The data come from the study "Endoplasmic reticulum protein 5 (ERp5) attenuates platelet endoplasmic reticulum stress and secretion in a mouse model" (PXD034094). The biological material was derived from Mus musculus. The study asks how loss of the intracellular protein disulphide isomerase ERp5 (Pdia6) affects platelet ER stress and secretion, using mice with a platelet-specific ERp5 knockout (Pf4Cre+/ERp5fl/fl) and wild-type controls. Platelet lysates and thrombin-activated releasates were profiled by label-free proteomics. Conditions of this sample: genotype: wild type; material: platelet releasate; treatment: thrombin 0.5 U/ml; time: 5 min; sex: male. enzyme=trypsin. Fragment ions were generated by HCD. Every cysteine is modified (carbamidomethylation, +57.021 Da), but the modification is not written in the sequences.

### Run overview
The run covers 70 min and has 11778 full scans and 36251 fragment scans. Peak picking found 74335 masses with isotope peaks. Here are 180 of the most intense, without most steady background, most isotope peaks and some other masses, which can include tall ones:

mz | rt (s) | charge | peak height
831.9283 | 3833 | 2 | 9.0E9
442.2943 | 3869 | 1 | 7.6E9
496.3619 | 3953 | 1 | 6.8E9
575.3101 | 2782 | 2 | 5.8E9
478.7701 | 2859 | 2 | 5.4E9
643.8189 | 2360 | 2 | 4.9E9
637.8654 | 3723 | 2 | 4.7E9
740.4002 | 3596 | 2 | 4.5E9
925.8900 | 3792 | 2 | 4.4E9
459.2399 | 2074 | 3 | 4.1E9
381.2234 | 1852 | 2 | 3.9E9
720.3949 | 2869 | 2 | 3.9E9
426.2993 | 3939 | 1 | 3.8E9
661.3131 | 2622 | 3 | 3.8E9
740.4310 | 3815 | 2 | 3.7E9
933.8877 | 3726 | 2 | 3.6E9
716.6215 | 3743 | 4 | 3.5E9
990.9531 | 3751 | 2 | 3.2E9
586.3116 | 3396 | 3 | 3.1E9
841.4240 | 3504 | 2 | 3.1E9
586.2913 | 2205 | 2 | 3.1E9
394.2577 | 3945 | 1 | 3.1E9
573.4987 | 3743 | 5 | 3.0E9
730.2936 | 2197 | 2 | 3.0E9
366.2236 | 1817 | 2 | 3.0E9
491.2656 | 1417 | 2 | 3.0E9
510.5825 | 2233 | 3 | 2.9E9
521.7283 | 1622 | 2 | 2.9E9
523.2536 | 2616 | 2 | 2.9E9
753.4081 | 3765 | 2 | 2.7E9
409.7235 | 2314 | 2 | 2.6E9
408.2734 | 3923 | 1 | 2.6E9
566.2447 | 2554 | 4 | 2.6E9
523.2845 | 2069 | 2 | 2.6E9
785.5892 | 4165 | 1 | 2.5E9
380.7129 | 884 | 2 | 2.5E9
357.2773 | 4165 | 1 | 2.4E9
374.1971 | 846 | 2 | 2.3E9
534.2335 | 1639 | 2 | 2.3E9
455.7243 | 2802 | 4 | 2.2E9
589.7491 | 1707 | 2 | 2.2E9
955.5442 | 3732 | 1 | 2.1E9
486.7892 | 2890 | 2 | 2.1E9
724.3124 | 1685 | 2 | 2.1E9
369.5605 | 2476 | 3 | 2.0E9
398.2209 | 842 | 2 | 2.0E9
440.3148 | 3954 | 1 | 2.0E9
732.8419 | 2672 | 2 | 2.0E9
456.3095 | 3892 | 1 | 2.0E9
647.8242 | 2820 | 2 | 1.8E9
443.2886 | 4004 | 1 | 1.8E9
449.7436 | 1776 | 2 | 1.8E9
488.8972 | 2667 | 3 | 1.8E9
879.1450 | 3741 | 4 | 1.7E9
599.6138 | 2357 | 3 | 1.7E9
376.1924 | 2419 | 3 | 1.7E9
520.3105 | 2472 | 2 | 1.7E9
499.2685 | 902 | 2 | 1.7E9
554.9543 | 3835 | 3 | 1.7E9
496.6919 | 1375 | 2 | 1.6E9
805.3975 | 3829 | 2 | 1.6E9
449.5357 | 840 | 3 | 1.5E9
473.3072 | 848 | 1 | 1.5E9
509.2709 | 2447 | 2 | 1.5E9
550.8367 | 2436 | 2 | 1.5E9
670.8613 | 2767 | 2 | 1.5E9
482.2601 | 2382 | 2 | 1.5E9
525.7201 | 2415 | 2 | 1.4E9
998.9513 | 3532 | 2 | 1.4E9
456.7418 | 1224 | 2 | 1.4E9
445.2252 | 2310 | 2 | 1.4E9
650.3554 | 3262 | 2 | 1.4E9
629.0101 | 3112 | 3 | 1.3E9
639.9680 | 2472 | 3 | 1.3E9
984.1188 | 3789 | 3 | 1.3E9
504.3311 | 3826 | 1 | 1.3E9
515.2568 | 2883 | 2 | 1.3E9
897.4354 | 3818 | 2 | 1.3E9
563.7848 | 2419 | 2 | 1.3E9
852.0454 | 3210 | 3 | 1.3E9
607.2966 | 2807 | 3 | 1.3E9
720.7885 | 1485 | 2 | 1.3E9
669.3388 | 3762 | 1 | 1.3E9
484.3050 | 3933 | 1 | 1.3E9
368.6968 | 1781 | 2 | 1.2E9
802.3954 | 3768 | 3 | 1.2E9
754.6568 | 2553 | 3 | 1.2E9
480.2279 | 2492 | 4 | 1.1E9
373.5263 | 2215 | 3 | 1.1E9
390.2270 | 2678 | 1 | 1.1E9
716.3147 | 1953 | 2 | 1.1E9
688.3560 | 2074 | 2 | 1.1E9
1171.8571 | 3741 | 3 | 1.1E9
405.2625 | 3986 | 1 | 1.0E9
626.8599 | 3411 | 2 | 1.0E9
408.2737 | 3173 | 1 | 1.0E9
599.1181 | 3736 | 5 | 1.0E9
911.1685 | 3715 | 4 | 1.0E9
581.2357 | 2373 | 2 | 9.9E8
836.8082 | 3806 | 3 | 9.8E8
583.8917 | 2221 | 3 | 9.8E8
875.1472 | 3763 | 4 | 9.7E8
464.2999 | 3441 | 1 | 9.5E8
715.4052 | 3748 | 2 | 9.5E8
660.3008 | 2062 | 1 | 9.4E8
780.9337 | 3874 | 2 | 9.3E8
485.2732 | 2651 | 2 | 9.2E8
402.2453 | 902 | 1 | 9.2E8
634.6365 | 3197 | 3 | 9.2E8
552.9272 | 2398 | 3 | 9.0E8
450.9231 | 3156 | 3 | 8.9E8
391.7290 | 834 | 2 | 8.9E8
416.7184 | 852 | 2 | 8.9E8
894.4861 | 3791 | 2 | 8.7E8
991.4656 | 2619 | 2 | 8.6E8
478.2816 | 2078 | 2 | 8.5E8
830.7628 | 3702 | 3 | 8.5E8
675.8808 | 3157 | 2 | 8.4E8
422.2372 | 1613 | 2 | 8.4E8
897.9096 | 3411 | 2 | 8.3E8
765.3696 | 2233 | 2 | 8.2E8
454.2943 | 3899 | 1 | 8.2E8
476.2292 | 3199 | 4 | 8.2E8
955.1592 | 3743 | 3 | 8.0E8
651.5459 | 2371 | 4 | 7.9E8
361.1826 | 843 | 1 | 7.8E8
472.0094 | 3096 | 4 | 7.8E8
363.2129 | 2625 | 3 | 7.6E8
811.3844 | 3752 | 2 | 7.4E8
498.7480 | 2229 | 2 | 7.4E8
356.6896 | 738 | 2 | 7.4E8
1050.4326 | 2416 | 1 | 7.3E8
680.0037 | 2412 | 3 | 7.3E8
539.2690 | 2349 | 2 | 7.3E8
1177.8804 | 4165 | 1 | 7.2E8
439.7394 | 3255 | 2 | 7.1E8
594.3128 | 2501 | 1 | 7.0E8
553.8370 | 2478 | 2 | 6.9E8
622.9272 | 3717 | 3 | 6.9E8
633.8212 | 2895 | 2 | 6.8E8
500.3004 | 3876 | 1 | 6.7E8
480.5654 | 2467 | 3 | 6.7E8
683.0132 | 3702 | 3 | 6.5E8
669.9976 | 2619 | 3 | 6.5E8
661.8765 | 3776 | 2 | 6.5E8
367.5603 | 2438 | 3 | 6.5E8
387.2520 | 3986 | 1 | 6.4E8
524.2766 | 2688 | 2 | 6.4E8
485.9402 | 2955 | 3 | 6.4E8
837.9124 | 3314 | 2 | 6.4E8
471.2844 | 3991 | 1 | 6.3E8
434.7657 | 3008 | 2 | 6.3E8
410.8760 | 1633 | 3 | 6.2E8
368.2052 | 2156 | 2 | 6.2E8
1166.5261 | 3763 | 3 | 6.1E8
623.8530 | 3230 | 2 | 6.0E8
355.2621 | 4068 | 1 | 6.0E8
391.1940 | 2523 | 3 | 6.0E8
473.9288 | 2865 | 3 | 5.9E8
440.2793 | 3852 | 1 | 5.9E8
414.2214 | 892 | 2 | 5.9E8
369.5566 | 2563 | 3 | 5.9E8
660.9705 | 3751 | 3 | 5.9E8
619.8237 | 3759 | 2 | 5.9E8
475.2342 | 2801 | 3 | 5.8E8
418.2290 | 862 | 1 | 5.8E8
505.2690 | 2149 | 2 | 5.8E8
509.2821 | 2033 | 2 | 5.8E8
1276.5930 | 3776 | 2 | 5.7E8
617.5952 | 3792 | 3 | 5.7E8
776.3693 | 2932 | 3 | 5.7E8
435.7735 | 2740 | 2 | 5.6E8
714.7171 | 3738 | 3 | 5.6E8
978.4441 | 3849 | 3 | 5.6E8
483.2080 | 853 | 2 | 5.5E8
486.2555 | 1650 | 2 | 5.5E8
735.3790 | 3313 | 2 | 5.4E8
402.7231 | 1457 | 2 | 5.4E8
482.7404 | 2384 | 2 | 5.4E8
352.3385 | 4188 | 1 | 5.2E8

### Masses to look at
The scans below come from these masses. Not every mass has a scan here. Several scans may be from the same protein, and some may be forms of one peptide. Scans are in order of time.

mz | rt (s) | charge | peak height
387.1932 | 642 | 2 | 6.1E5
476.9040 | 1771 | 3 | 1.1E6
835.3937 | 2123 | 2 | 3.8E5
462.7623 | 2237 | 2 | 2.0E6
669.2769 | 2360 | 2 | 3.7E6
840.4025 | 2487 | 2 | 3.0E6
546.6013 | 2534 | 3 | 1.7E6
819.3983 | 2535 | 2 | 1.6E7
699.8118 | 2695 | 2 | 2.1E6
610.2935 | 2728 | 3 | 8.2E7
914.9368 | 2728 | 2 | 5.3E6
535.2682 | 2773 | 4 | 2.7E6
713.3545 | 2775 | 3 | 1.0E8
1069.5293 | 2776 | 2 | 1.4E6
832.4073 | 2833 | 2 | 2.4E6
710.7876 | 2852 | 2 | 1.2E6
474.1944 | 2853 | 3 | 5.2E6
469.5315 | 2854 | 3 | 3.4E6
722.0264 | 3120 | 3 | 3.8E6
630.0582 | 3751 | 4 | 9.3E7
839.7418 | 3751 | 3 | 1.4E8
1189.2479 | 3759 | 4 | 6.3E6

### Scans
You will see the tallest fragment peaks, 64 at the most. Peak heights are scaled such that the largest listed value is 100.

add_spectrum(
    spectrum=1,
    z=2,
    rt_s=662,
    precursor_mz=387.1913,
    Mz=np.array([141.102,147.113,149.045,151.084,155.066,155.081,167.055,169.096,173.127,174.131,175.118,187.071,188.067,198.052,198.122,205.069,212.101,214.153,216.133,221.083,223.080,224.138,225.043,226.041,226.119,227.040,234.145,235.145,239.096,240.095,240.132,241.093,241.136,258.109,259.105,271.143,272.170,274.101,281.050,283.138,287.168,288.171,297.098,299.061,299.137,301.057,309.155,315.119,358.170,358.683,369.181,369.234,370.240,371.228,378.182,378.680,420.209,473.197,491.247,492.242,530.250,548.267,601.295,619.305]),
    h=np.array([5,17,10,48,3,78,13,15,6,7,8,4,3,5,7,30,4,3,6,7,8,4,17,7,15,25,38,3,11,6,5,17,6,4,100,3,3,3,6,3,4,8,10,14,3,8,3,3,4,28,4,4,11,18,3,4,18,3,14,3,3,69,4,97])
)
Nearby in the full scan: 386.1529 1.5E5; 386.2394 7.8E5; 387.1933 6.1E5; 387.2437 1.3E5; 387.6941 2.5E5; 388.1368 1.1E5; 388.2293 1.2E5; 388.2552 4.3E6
Candidate: GPAGAGESK
Match confidence: 99%
Runners-up: none
Protein: Transthyretin (Ttr, P07309)
Marked peaks: int. PA-CO (141.102), y1 (147.113), b2 (155.081), int. PA (169.096), int. GE (187.071), a3 (198.122), y2-H2O (216.133), b3 (226.119), y2 (234.145), int. AGE (258.109), int. GES (274.101), b4 (283.138), y8++ (358.683), precursor-NH3++ (378.680), y4 (420.209), y5 (491.247), y6 (548.267), y7-H2O (601.295), y7 (619.305)

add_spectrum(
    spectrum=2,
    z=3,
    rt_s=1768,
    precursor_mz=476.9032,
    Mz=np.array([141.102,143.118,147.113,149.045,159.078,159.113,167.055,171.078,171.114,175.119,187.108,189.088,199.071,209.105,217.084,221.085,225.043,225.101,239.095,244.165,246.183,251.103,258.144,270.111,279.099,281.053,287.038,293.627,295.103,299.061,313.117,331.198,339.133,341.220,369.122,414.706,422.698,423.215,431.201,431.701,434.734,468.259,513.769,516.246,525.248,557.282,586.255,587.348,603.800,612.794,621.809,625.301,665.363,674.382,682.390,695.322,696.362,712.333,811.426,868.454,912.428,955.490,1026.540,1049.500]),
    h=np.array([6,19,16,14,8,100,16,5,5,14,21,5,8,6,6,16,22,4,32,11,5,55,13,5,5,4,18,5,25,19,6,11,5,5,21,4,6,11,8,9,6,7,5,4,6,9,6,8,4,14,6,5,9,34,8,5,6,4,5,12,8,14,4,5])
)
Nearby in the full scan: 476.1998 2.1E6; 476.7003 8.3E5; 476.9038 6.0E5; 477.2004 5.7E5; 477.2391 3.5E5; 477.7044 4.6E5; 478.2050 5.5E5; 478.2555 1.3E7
Candidate: SVESASGETLHSPK
Match confidence: 99%
Runners-up: none
Protein: Alpha-2-HS-glycoprotein (Ahsg, P29699)
Marked peaks: y1 (147.113), a2 (159.113), b2 (187.108), y2 (244.165), y3 (331.198), y8++ (434.734), y4 (468.259), y10++ (513.769), y11++ (557.282), y12-H2O++ (612.794), y12++ (621.809), y6-NH3 (665.363), y6 (682.390), y7 (811.426), y8 (868.454), y9 (955.490), y10 (1026.540)

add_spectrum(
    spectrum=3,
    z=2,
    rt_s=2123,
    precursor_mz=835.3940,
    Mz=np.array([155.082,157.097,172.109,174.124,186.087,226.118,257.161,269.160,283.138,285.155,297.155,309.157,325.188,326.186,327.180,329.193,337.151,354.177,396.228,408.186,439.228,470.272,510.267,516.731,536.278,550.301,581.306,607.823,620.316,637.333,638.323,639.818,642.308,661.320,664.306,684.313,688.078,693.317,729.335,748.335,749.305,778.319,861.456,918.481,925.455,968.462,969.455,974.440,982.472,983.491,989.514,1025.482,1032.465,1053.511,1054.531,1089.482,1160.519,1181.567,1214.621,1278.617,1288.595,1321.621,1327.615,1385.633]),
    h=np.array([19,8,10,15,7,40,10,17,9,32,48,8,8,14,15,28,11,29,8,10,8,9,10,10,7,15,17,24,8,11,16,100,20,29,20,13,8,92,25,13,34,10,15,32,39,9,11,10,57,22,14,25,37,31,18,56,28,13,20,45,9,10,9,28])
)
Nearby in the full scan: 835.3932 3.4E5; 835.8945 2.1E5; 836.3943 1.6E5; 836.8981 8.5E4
Candidate: VGQPGAAGPVSP(+15.99)M(+15.99)CPGR
Match confidence: 50%
Runners-up: VGQPGAAGPVSPM(+15.99)CP(+15.99)GR, probability 20%
Same sequence; the site is what is uncertain.
Protein: Alpha-2-HS-glycoprotein (Ahsg, P29699), if the peptide is right
Marked peaks for the first candidate: b2 (157.097), int. PGA (226.118), a3 (257.161), int. GQP (283.138), b3 (285.155), int. PGAA (297.155), int. AGPV (325.188), y3 (329.193), int. QPGA (354.177), b5 (439.228), b6 (510.267), y9++ (516.731), b7 (581.306), b8-H2O (620.316), b8 (638.323), y14-CH4SO++ (661.320), y14-H2O++ (684.313), y14++ (693.317), y15-H2O++ (748.335), y6 (749.305), y9-CH4SO (968.462), y10-CH4SO (1025.482), y9 (1032.465), y10 (1089.482), y11 (1160.519), b13 (1181.567), y13 (1288.595), y14 (1385.633)

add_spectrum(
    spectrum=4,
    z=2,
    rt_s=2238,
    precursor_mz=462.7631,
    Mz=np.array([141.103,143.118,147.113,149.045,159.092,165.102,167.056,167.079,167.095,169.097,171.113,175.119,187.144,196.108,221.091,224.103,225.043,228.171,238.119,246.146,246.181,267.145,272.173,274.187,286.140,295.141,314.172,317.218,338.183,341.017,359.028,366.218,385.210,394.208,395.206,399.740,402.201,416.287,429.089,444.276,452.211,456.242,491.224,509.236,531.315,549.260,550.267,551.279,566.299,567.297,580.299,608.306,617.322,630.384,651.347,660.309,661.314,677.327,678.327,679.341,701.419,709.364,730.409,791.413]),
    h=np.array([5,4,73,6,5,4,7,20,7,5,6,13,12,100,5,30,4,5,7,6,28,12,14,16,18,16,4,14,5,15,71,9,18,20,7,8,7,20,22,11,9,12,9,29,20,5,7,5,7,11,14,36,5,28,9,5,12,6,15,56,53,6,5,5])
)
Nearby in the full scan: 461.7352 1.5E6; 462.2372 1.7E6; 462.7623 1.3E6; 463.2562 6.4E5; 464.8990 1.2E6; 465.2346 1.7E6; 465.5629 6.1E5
Candidate: GS(-18.01)PAVDVAVK
Match confidence: 90%
Runners-up: none
Protein: Transthyretin (Ttr, P07309)
Marked peaks: int. PA-CO (141.103), int. AV-CO (143.118), y1 (147.113), int. PA (169.097), int. AV (171.113), a3 (196.108), b3 (224.103), y2-H2O (228.171), int. S(-18.01)PA (238.119), y2 (246.181), a4 (267.145), int. AVD (286.140), b4 (295.141), int. VDV (314.172), y3 (317.218), int. AVDV (385.210), b5 (394.208), y8++ (399.740), y4 (416.287), b6-H2O (491.224), b6 (509.236), y5 (531.315), b7 (608.306), y6 (630.384), a8 (651.347), b8 (679.341), y7 (701.419)

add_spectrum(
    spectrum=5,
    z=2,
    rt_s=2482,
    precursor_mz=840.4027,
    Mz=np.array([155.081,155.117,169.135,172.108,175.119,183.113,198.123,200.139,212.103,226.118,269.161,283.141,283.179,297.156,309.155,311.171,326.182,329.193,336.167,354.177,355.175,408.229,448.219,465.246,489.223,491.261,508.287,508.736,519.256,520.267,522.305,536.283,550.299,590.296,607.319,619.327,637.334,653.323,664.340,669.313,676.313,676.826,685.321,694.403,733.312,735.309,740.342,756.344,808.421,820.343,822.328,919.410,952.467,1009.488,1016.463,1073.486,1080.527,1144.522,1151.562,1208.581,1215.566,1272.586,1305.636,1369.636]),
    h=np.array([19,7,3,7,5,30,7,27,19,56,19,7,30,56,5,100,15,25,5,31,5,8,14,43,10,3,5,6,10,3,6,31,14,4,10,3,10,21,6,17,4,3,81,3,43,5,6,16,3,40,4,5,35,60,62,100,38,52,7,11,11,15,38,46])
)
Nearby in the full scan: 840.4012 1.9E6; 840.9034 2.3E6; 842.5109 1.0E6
Candidate: (+26.02)-VGQPGAAGPVSPM(+15.99)CPGR
Match confidence: 80%
Runners-up: none
Protein: Alpha-2-HS-glycoprotein (Ahsg, P29699), if the peptide is right
Marked peaks: int. PG (155.081), a2 (155.117), y1 (175.119), b2 (183.113), int. QP-CO (198.123), int. QP (226.118), int. GQP (283.141), a3 (283.179), int. PGAA (297.156), b3 (311.171), y3 (329.193), int. QPGA (354.177), b5-NH3 (448.219), b5 (465.246), y4 (489.223), a6 (508.287), y9++ (508.736), b6-NH3 (519.256), b6 (536.283), b7-NH3 (590.296), b7 (607.319), y14-CH4SO++ (653.323), b8 (664.340), y6-CH4SO (669.313), y14-H2O++ (676.313), y14++ (685.321), y6 (733.312), y15-H2O++ (740.342), y7-CH4SO (756.344), y7 (820.343), y8 (919.410), y9-CH4SO (952.467), y10-CH4SO (1009.488), y9 (1016.463), y10 (1073.486), y11-CH4SO (1080.527), y11 (1144.522), y12-CH4SO (1151.562), y13-CH4SO (1208.581), y12 (1215.566), y13 (1272.586), y14-CH4SO (1305.636), y14 (1369.636)

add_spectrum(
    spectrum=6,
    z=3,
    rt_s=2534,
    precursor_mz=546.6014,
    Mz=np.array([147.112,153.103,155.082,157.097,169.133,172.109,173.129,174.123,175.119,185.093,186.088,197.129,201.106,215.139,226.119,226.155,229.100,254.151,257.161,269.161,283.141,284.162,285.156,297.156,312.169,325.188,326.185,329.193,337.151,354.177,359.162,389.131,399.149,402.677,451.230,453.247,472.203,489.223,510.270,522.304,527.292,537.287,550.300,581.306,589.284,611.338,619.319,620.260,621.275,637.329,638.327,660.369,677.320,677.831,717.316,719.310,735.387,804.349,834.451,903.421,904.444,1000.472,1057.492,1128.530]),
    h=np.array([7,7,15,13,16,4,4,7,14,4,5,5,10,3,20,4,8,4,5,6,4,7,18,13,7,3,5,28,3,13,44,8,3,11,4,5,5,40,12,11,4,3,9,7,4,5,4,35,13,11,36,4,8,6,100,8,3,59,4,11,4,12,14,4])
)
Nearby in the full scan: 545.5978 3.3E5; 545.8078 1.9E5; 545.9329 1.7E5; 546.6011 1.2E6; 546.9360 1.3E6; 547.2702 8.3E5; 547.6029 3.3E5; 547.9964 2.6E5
Candidate: VGQPGAAGPVSPMCPGR
Match confidence: 99%
Runners-up: none
Protein: Alpha-2-HS-glycoprotein (Ahsg, P29699)
Marked peaks: int. PG (155.082), b2 (157.097), int. PV-CO (169.133), y1 (175.119), int. SP (185.093), int. GQ (186.088), int. PV (197.129), int. PM-CO (201.106), int. QP (226.119), int. PM (229.100), int. GPV (254.151), a3 (257.161), int. GQP (283.141), int. PVS (284.162), b3 (285.156), int. PGAA (297.156), y3-NH3 (312.169), int. AGPV (325.188), y3 (329.193), int. QPGA (354.177), y6++ (359.162), int. PMC (389.131), y7++ (402.677), int. PGAAGP (451.230), y4-NH3 (472.203), y4 (489.223), b6 (510.270), b7 (581.306), y5 (620.260), b8 (638.327), y14++ (677.320), y6 (717.316), b9 (735.387), y7 (804.349), b10 (834.451), y8 (903.421), b11-NH3 (904.444), y9 (1000.472), y10 (1057.492), y11 (1128.530)

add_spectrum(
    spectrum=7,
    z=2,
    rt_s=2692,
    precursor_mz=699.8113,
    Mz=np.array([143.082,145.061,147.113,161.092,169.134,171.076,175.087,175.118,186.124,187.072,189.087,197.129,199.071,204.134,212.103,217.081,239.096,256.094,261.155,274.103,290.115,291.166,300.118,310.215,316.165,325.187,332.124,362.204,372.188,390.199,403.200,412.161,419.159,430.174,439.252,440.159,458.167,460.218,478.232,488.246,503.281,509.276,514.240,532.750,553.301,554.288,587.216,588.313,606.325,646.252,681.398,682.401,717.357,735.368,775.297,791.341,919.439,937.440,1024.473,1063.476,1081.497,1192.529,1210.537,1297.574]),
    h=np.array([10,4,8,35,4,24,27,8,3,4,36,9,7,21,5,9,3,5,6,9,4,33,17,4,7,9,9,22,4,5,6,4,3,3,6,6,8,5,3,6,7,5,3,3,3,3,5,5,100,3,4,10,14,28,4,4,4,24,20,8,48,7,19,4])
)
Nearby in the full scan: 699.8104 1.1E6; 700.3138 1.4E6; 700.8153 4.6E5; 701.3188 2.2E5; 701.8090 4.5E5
Candidate: TSEGSW(+15.99)EPFASGK
Match confidence: 90%
Runners-up: none
Protein: Transthyretin (Ttr, P07309)
Marked peaks: int. GS (145.061), y1 (147.113), a2 (161.092), b2-H2O (171.076), y2-H2O (186.124), int. EG (187.072), b2 (189.087), int. SE-H2O (199.071), y2 (204.134), int. SE (217.081), int. SEG-H2O (256.094), int. SEG (274.103), int. SW(+15.99) (290.115), y3 (291.166), b3-H2O (300.118), int. PFA (316.165), int. W(+15.99)E (332.124), y4 (362.204), int. PFAS (403.200), int. SW(+15.99)E (419.159), y8-H2O++ (460.218), y5 (509.276), y6-H2O (588.313), y6 (606.325), b6-H2O (646.252), y7-H2O (717.357), y7 (735.368), y8-H2O (919.439), y8 (937.440), y9 (1024.473), y10-H2O (1063.476), y10 (1081.497), y11-H2O (1192.529), y11 (1210.537), y12 (1297.574)

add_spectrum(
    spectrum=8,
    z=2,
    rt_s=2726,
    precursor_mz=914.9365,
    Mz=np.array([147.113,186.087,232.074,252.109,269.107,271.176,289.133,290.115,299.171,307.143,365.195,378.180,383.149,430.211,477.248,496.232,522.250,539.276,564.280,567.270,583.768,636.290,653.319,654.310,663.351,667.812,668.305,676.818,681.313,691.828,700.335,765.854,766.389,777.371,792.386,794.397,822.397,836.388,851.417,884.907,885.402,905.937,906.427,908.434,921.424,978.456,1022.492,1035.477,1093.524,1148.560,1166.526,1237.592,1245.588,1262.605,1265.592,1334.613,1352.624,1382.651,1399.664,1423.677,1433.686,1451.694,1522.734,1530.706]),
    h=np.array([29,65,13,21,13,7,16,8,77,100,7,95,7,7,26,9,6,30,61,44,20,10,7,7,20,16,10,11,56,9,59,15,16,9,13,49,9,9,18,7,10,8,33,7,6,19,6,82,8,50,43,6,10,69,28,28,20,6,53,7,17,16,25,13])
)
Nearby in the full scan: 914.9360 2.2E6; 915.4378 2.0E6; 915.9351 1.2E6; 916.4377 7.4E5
Candidate: ANLMHNLGGEEVSVACK
Match confidence: 99%
Runners-up: none
Protein: Alpha-2-HS-glycoprotein (Ahsg, P29699)
Marked peaks: y1 (147.113), b2 (186.087), int. AC (232.074), int. HN (252.109), int. MH (269.107), a3 (271.176), y2-H2O (289.133), y2-NH3 (290.115), b3 (299.171), y2 (307.143), int. HNL (365.195), y3 (378.180), int. MHN (383.149), b4 (430.211), y4 (477.248), int. NLMH (496.232), a5 (539.276), y5 (564.280), b5 (567.270), b11++ (583.768), a6 (653.319), y6 (663.351), b13-H2O++ (667.812), b13-NH3++ (668.305), b13++ (676.818), b6 (681.313), y13-NH3++ (691.828), y13++ (700.335), y14++ (765.854), b7-NH3 (777.371), y7 (792.386), b7 (794.397), y15++ (822.397), b8 (851.417), precursor-H2O++ (905.937), precursor-NH3++ (906.427), b9 (908.434), y9 (978.456), y10 (1035.477), y11 (1148.560), b11 (1166.526), a12 (1237.592), y12-NH3 (1245.588), y12 (1262.605), b12 (1265.592), b13-H2O (1334.613), b13 (1352.624), y13 (1399.664), b14-H2O (1433.686), b14 (1451.694), b15 (1522.734), y14 (1530.706)

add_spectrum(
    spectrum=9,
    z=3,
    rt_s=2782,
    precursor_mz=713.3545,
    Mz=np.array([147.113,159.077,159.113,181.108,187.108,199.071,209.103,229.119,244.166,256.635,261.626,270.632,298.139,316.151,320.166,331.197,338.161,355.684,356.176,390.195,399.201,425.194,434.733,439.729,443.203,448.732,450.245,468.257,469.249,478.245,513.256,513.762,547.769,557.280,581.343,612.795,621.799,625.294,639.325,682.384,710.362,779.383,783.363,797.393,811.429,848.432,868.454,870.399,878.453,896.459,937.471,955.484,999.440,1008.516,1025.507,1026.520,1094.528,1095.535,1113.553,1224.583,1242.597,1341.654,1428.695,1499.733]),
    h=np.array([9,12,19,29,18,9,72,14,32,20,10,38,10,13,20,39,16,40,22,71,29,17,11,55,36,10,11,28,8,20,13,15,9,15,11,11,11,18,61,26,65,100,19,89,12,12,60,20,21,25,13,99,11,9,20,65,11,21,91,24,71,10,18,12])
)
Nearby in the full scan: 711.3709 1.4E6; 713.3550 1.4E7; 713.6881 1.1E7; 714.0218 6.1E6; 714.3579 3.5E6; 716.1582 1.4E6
Compared with scan 2, this peptide measures about 709.35 Da heavier. Shared peaks include that scan's y7, y8, y8++, y9, y10, y10++, y11++ and y12++. Shifted by that mass: that scan's b2 to 896.459 (b9 here).
Candidate: HAFSPVASVESASGETLHSPK
Match confidence: 99%
Runners-up: none
Protein: Alpha-2-HS-glycoprotein (Ahsg, P29699)
Marked peaks: y1 (147.113), int. AS (159.077), int. SV-CO (159.113), a2 (181.108), int. SV (187.108), b2 (209.103), int. VE (229.119), y2 (244.166), b5-H2O++ (261.626), b5++ (270.632), int. SVE-H2O (298.139), int. SVE (316.151), b6++ (320.166), y3 (331.197), b3-H2O (338.161), b7++ (355.684), b8-H2O++ (390.195), b8++ (399.201), b4-H2O (425.194), y8++ (434.733), b9-H2O++ (439.729), b4 (443.203), b9++ (448.732), y4-H2O (450.245), y4 (468.257), y9++ (478.245), b10++ (513.256), y10++ (513.762), b11-H2O++ (547.769), y11++ (557.280), y5 (581.343), y12-H2O++ (612.795), y12++ (621.799), b6 (639.325), y6 (682.384), b7 (710.362), b8-H2O (779.383), b8 (797.393), y7 (811.429), y17++ (848.432), y8 (868.454), b9-H2O (878.453), b9 (896.459), y9-H2O (937.471), y9 (955.484), y10-H2O (1008.516), b10 (1025.507), y10 (1026.520), b11-H2O (1094.528), y11-H2O (1095.535), y11 (1113.553), y12-H2O (1224.583), y12 (1242.597), y13 (1341.654), y14 (1428.695), y15 (1499.733)

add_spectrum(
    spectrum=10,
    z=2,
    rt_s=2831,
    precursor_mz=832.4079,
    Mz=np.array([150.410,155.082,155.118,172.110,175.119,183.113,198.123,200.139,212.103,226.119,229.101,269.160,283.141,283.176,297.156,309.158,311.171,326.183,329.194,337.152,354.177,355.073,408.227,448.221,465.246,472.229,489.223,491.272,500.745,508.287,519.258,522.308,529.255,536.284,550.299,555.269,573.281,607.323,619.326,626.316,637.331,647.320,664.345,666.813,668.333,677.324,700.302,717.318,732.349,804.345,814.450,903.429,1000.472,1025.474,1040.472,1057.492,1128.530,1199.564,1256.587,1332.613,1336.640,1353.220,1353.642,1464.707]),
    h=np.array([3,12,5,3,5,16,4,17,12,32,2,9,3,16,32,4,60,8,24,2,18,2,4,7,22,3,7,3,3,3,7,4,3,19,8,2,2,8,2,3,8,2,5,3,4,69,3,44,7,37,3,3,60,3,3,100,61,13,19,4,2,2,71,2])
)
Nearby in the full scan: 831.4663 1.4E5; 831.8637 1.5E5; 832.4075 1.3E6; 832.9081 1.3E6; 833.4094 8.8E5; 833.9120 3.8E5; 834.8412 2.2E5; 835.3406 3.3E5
Compared with scan 6, this peptide measures about 26.02 Da heavier. Recurring here: that scan's y3, y4, y6, y7, y9, y10, y11 and y14++. Moved by the same mass: scan 6's b2 to 183.113, b3 to 311.171, b6 to 536.284, b7 to 607.323, b8 to 664.345.
Candidate: (+26.02)-VGQPGAAGPVSPMCPGR
Match confidence: 80%
Runners-up: none
Protein: Alpha-2-HS-glycoprotein (Ahsg, P29699), if the peptide is right
Marked peaks: int. PG (155.082), a2 (155.118), y1 (175.119), b2 (183.113), int. QP-CO (198.123), int. QP (226.119), int. PM (229.101), int. GQP (283.141), a3 (283.176), int. PGAA (297.156), b3 (311.171), y3 (329.194), int. QPGA (354.177), b4 (408.227), b5-NH3 (448.221), b5 (465.246), y4 (489.223), y9++ (500.745), a6 (508.287), b6-NH3 (519.258), y10++ (529.255), b6 (536.284), b7 (607.323), b8-NH3 (647.320), b8 (664.345), y14++ (677.324), y6 (717.318), y15-H2O++ (732.349), y7 (804.345), y9 (1000.472), y10-NH3 (1040.472), y10 (1057.492), y11 (1128.530), y12 (1199.564), y13 (1256.587), y14 (1353.642)

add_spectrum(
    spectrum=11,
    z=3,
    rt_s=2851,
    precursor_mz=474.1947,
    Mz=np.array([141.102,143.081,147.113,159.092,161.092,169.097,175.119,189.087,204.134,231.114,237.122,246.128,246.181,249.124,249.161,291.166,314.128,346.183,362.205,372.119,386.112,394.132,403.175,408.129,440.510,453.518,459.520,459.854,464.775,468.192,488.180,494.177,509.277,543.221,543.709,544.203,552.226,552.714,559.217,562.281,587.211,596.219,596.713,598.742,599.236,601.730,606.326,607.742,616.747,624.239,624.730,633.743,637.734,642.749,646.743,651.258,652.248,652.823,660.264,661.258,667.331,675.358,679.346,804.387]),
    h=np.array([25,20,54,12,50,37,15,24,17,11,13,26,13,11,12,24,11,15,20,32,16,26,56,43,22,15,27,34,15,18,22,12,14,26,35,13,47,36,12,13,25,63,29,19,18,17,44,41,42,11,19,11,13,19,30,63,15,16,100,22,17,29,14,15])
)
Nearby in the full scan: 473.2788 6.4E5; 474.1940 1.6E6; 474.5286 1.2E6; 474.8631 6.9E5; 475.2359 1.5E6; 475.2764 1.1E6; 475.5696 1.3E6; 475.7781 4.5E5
Against scan 7, this peptide measures about 21.95 Da heavier. The peaks in common include scan 7's b2, y1, y2, y3, y4, y5 and y6.
Candidate: TSEGSWEPFASGK with a calcium ion in place of two protons (+37.947 Da) (unlocalised)
Match confidence: 90%
Runners-up: none
Protein: Transthyretin (Ttr, P07309)
Marked peaks: y1 (147.113), imm(W) (159.092), a2 (161.092), b2 (189.087), y2 (204.134), y3 (291.166), y4 (362.205), y12+++ (440.510), precursor-H2O+++ (468.192), y5 (509.277), y10-H2O++ (543.221), y10-NH3++ (543.709), y10++ (552.226), y6 (606.326), y11-H2O++ (607.742), y11++ (616.747), y12-H2O++ (651.258), y12++ (660.264)

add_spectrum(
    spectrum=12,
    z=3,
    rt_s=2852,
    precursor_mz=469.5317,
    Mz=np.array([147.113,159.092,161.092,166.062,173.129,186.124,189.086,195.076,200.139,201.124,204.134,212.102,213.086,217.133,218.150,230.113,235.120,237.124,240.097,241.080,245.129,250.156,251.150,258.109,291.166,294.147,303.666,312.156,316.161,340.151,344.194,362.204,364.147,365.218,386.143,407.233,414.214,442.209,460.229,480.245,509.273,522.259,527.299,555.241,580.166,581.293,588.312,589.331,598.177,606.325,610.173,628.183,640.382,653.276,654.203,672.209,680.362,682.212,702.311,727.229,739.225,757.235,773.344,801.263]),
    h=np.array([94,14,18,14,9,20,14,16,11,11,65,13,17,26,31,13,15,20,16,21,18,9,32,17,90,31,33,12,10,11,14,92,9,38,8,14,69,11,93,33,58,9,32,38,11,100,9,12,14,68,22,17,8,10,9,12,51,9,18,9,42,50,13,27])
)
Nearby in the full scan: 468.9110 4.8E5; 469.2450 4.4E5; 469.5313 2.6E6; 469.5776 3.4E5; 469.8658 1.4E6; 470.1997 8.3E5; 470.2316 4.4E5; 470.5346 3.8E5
Relative to scan 7, this peptide measures about 7.97 Da heavier. Recurring here: that scan's b2, y1, y2, y3, y4, y5 and y6.
Candidate: TSEGSWEPFASGK plus an aluminium ion in place of three protons (+23.958 Da), site not determined
Match confidence: 90%
Runners-up: none
Protein: Transthyretin (Ttr, P07309)
Marked peaks: y1 (147.113), imm(W) (159.092), a2 (161.092), y2-H2O (186.124), b2 (189.086), y2 (204.134), y3 (291.166), y6++ (303.666), y4-H2O (344.194), y4 (362.204), y5 (509.273), y6-H2O (588.312), y6 (606.325), y12++ (653.276), b7 (801.263)

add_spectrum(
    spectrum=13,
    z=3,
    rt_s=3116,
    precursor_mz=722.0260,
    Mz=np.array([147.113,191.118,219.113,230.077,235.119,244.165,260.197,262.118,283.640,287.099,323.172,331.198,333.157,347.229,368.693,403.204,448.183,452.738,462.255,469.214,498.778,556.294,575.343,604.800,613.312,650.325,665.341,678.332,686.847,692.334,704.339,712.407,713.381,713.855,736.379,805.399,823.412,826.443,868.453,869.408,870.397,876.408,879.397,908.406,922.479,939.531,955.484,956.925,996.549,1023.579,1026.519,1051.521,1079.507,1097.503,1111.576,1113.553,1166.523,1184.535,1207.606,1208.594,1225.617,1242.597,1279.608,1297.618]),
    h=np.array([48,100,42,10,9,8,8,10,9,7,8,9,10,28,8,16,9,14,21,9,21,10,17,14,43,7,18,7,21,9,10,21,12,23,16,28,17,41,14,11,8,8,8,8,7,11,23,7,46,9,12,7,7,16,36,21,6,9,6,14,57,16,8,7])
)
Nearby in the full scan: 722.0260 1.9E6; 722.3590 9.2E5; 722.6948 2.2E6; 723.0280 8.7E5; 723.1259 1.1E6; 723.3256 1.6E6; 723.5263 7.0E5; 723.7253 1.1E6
Compared with scan 9, this peptide measures about 26.01 Da heavier. Shared peaks include scan 9's y1, y2, y3, y8, y9, y10, y11 and y12. Moved by the same mass, divided by the ion's charge: that scan's b2 to 235.119, b4 to 469.214, b5++ to 283.640, b6 to 665.341, b7 to 736.379.
Candidate: (+26.02)-HAFSPVASVESASGETLHSPK
Match confidence: 65%
Runners-up: none
Protein: Alpha-2-HS-glycoprotein (Ahsg, P29699), if the peptide is right
Marked peaks: y1 (147.113), b2 (235.119), y2 (244.165), b5++ (283.640), y3 (331.198), b7++ (368.693), b8-H2O++ (403.204), b9-H2O++ (452.738), b4 (469.214), b6 (665.341), b7 (736.379), b8-H2O (805.399), b8 (823.412), y8 (868.453), b9 (922.479), y9 (955.484), y10 (1026.519), b10 (1051.521), y11 (1113.553), y12 (1242.597)

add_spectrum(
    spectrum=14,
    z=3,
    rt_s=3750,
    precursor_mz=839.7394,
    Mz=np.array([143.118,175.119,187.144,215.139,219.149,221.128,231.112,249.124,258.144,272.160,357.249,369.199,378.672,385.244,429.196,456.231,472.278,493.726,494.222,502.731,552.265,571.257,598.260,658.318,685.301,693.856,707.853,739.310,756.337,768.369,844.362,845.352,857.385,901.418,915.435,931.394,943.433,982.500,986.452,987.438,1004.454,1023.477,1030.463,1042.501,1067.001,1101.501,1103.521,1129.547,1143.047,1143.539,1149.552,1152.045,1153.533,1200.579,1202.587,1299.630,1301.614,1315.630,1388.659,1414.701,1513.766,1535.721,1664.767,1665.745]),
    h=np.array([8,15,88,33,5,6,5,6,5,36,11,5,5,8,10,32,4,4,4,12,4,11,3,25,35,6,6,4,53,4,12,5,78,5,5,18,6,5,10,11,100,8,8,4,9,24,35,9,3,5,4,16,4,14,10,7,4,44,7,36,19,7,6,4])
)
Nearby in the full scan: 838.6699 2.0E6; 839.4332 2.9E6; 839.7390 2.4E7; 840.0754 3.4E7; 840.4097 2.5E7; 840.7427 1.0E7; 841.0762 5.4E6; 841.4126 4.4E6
Candidate: TLGISPFHEFADVVFTANDSGHR
Match confidence: 99%
Runners-up: none
Protein: Transthyretin (Ttr, P07309)
Marked peaks: y1 (175.119), a2 (187.144), b2 (215.139), int. FT-CO (221.128), int. FT-H2O (231.112), int. FT (249.124), int. GIS (258.144), b3 (272.160), a4 (357.249), y3 (369.199), y7++ (378.672), b4 (385.244), y8++ (429.196), y4 (456.231), b5 (472.278), y9-H2O++ (493.726), y9-NH3++ (494.222), y9++ (502.731), y10++ (552.265), y5 (571.257), b12++ (658.318), y6 (685.301), b13++ (707.853), y7-NH3 (739.310), y7 (756.337), y14++ (768.369), y8 (857.385), y16++ (901.418), b9 (982.500), y9 (1004.454), y18++ (1023.477), y19++ (1067.001), y10 (1103.521), y21-H2O++ (1143.047), y21-NH3++ (1143.539), y21++ (1152.045), y11 (1202.587), b12 (1315.630), y13 (1388.659), b13 (1414.701), b14 (1513.766), y14 (1535.721), y15 (1664.767)

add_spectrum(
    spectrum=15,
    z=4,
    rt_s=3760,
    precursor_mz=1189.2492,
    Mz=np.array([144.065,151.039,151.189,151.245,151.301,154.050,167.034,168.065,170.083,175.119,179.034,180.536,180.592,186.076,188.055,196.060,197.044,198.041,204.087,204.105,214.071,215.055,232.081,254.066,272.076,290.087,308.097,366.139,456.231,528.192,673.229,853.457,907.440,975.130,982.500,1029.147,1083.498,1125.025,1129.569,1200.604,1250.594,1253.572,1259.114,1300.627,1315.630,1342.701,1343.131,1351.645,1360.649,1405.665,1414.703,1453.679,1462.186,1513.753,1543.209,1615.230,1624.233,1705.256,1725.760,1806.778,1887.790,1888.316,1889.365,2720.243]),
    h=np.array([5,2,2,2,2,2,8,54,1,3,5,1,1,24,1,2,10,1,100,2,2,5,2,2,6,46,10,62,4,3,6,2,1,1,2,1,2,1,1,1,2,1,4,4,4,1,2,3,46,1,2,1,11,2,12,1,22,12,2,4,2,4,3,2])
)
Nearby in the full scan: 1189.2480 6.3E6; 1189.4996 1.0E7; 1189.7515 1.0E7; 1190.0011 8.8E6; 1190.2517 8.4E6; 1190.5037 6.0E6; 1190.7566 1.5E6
Candidate: TLGISPFHEFADVVFTAN(+2236.76)DSGHR
Match confidence: 90%
Runners-up: none
Protein: Transthyretin (Ttr, P07309)
Marked peaks: HexNAc fragment oxonium (144.065), HexNAc-2H2O oxonium (168.065), y1 (175.119), HexNAc-H2O oxonium (186.076), HexNAc oxonium (204.087), NeuGc-H2O oxonium (290.087), NeuGc oxonium (308.097), HexHexNAc oxonium (366.139), y4 (456.231), Hex2HexNAc oxonium (528.192), b8 (853.457), Y1+++ (907.440), Y2+++ (975.130), b9 (982.500), Y3+++ (1029.147), b10 (1129.569), b11 (1200.604), Y0++ (1259.114), b12 (1315.630), Y1++ (1360.649), b13 (1414.703), Y2++ (1462.186), Y3++ (1543.209), Y4++ (1624.233), Y5++ (1705.256)

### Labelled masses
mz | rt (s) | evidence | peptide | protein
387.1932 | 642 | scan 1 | GPAGAGESK | Ttr
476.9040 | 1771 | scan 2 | SVESASGETLHSPK | Ahsg
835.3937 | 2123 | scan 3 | VGQPGAAGPVSP(+15.99)M(+15.99)CPGR (uncertain) | Ahsg, if the peptide is right
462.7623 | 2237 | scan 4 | GS(-18.01)PAVDVAVK | Ttr
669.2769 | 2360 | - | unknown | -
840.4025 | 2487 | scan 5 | (+26.02)-VGQPGAAGPVSPM(+15.99)CPGR (uncertain) | Ahsg, if the peptide is right
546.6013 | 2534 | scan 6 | VGQPGAAGPVSPMCPGR | Ahsg
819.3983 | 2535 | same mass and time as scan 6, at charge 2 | VGQPGAAGPVSPMCPGR | Ahsg
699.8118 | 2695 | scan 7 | TSEGSW(+15.99)EPFASGK | Ttr
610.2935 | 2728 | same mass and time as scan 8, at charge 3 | ANLMHNLGGEEVSVACK | Ahsg
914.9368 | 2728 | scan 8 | ANLMHNLGGEEVSVACK | Ahsg
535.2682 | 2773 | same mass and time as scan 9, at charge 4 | HAFSPVASVESASGETLHSPK | Ahsg
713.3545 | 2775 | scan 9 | HAFSPVASVESASGETLHSPK | Ahsg
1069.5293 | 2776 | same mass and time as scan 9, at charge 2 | HAFSPVASVESASGETLHSPK | Ahsg
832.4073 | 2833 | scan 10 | (+26.02)-VGQPGAAGPVSPMCPGR (uncertain) | Ahsg, if the peptide is right
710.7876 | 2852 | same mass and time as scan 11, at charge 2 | TSEGSWEPFASGK, carrying a calcium ion in place of two protons (+37.947 Da) at an undetermined site | Ttr
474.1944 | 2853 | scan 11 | TSEGSWEPFASGK, carrying a calcium ion in place of two protons (+37.947 Da) at an undetermined site | Ttr
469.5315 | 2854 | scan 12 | TSEGSWEPFASGK and an aluminium ion in place of three protons (+23.958 Da), position not fixed by the fragments | Ttr
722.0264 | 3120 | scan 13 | (+26.02)-HAFSPVASVESASGETLHSPK (uncertain) | Ahsg, if the peptide is right
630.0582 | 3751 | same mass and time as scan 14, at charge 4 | TLGISPFHEFADVVFTANDSGHR | Ttr
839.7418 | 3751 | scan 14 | TLGISPFHEFADVVFTANDSGHR | Ttr
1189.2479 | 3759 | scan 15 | TLGISPFHEFADVVFTAN(+2236.76)DSGHR | Ttr

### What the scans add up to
- Scans 1, 4, 7, 11, 12, 14 and 15: 4 peptides of Transthyretin (Ttr, P07309). These scans cover residues 21-29, 42-51, 56-68 and 101-123 of its 147 residues.
- Scans 2, 6, 8 and 9: 4 peptides of Alpha-2-HS-glycoprotein (Ahsg, P29699). These scans cover residues 232-248 and 302-339 of its 345 residues. Scans 3, 5, 10 and 13 may belong here too.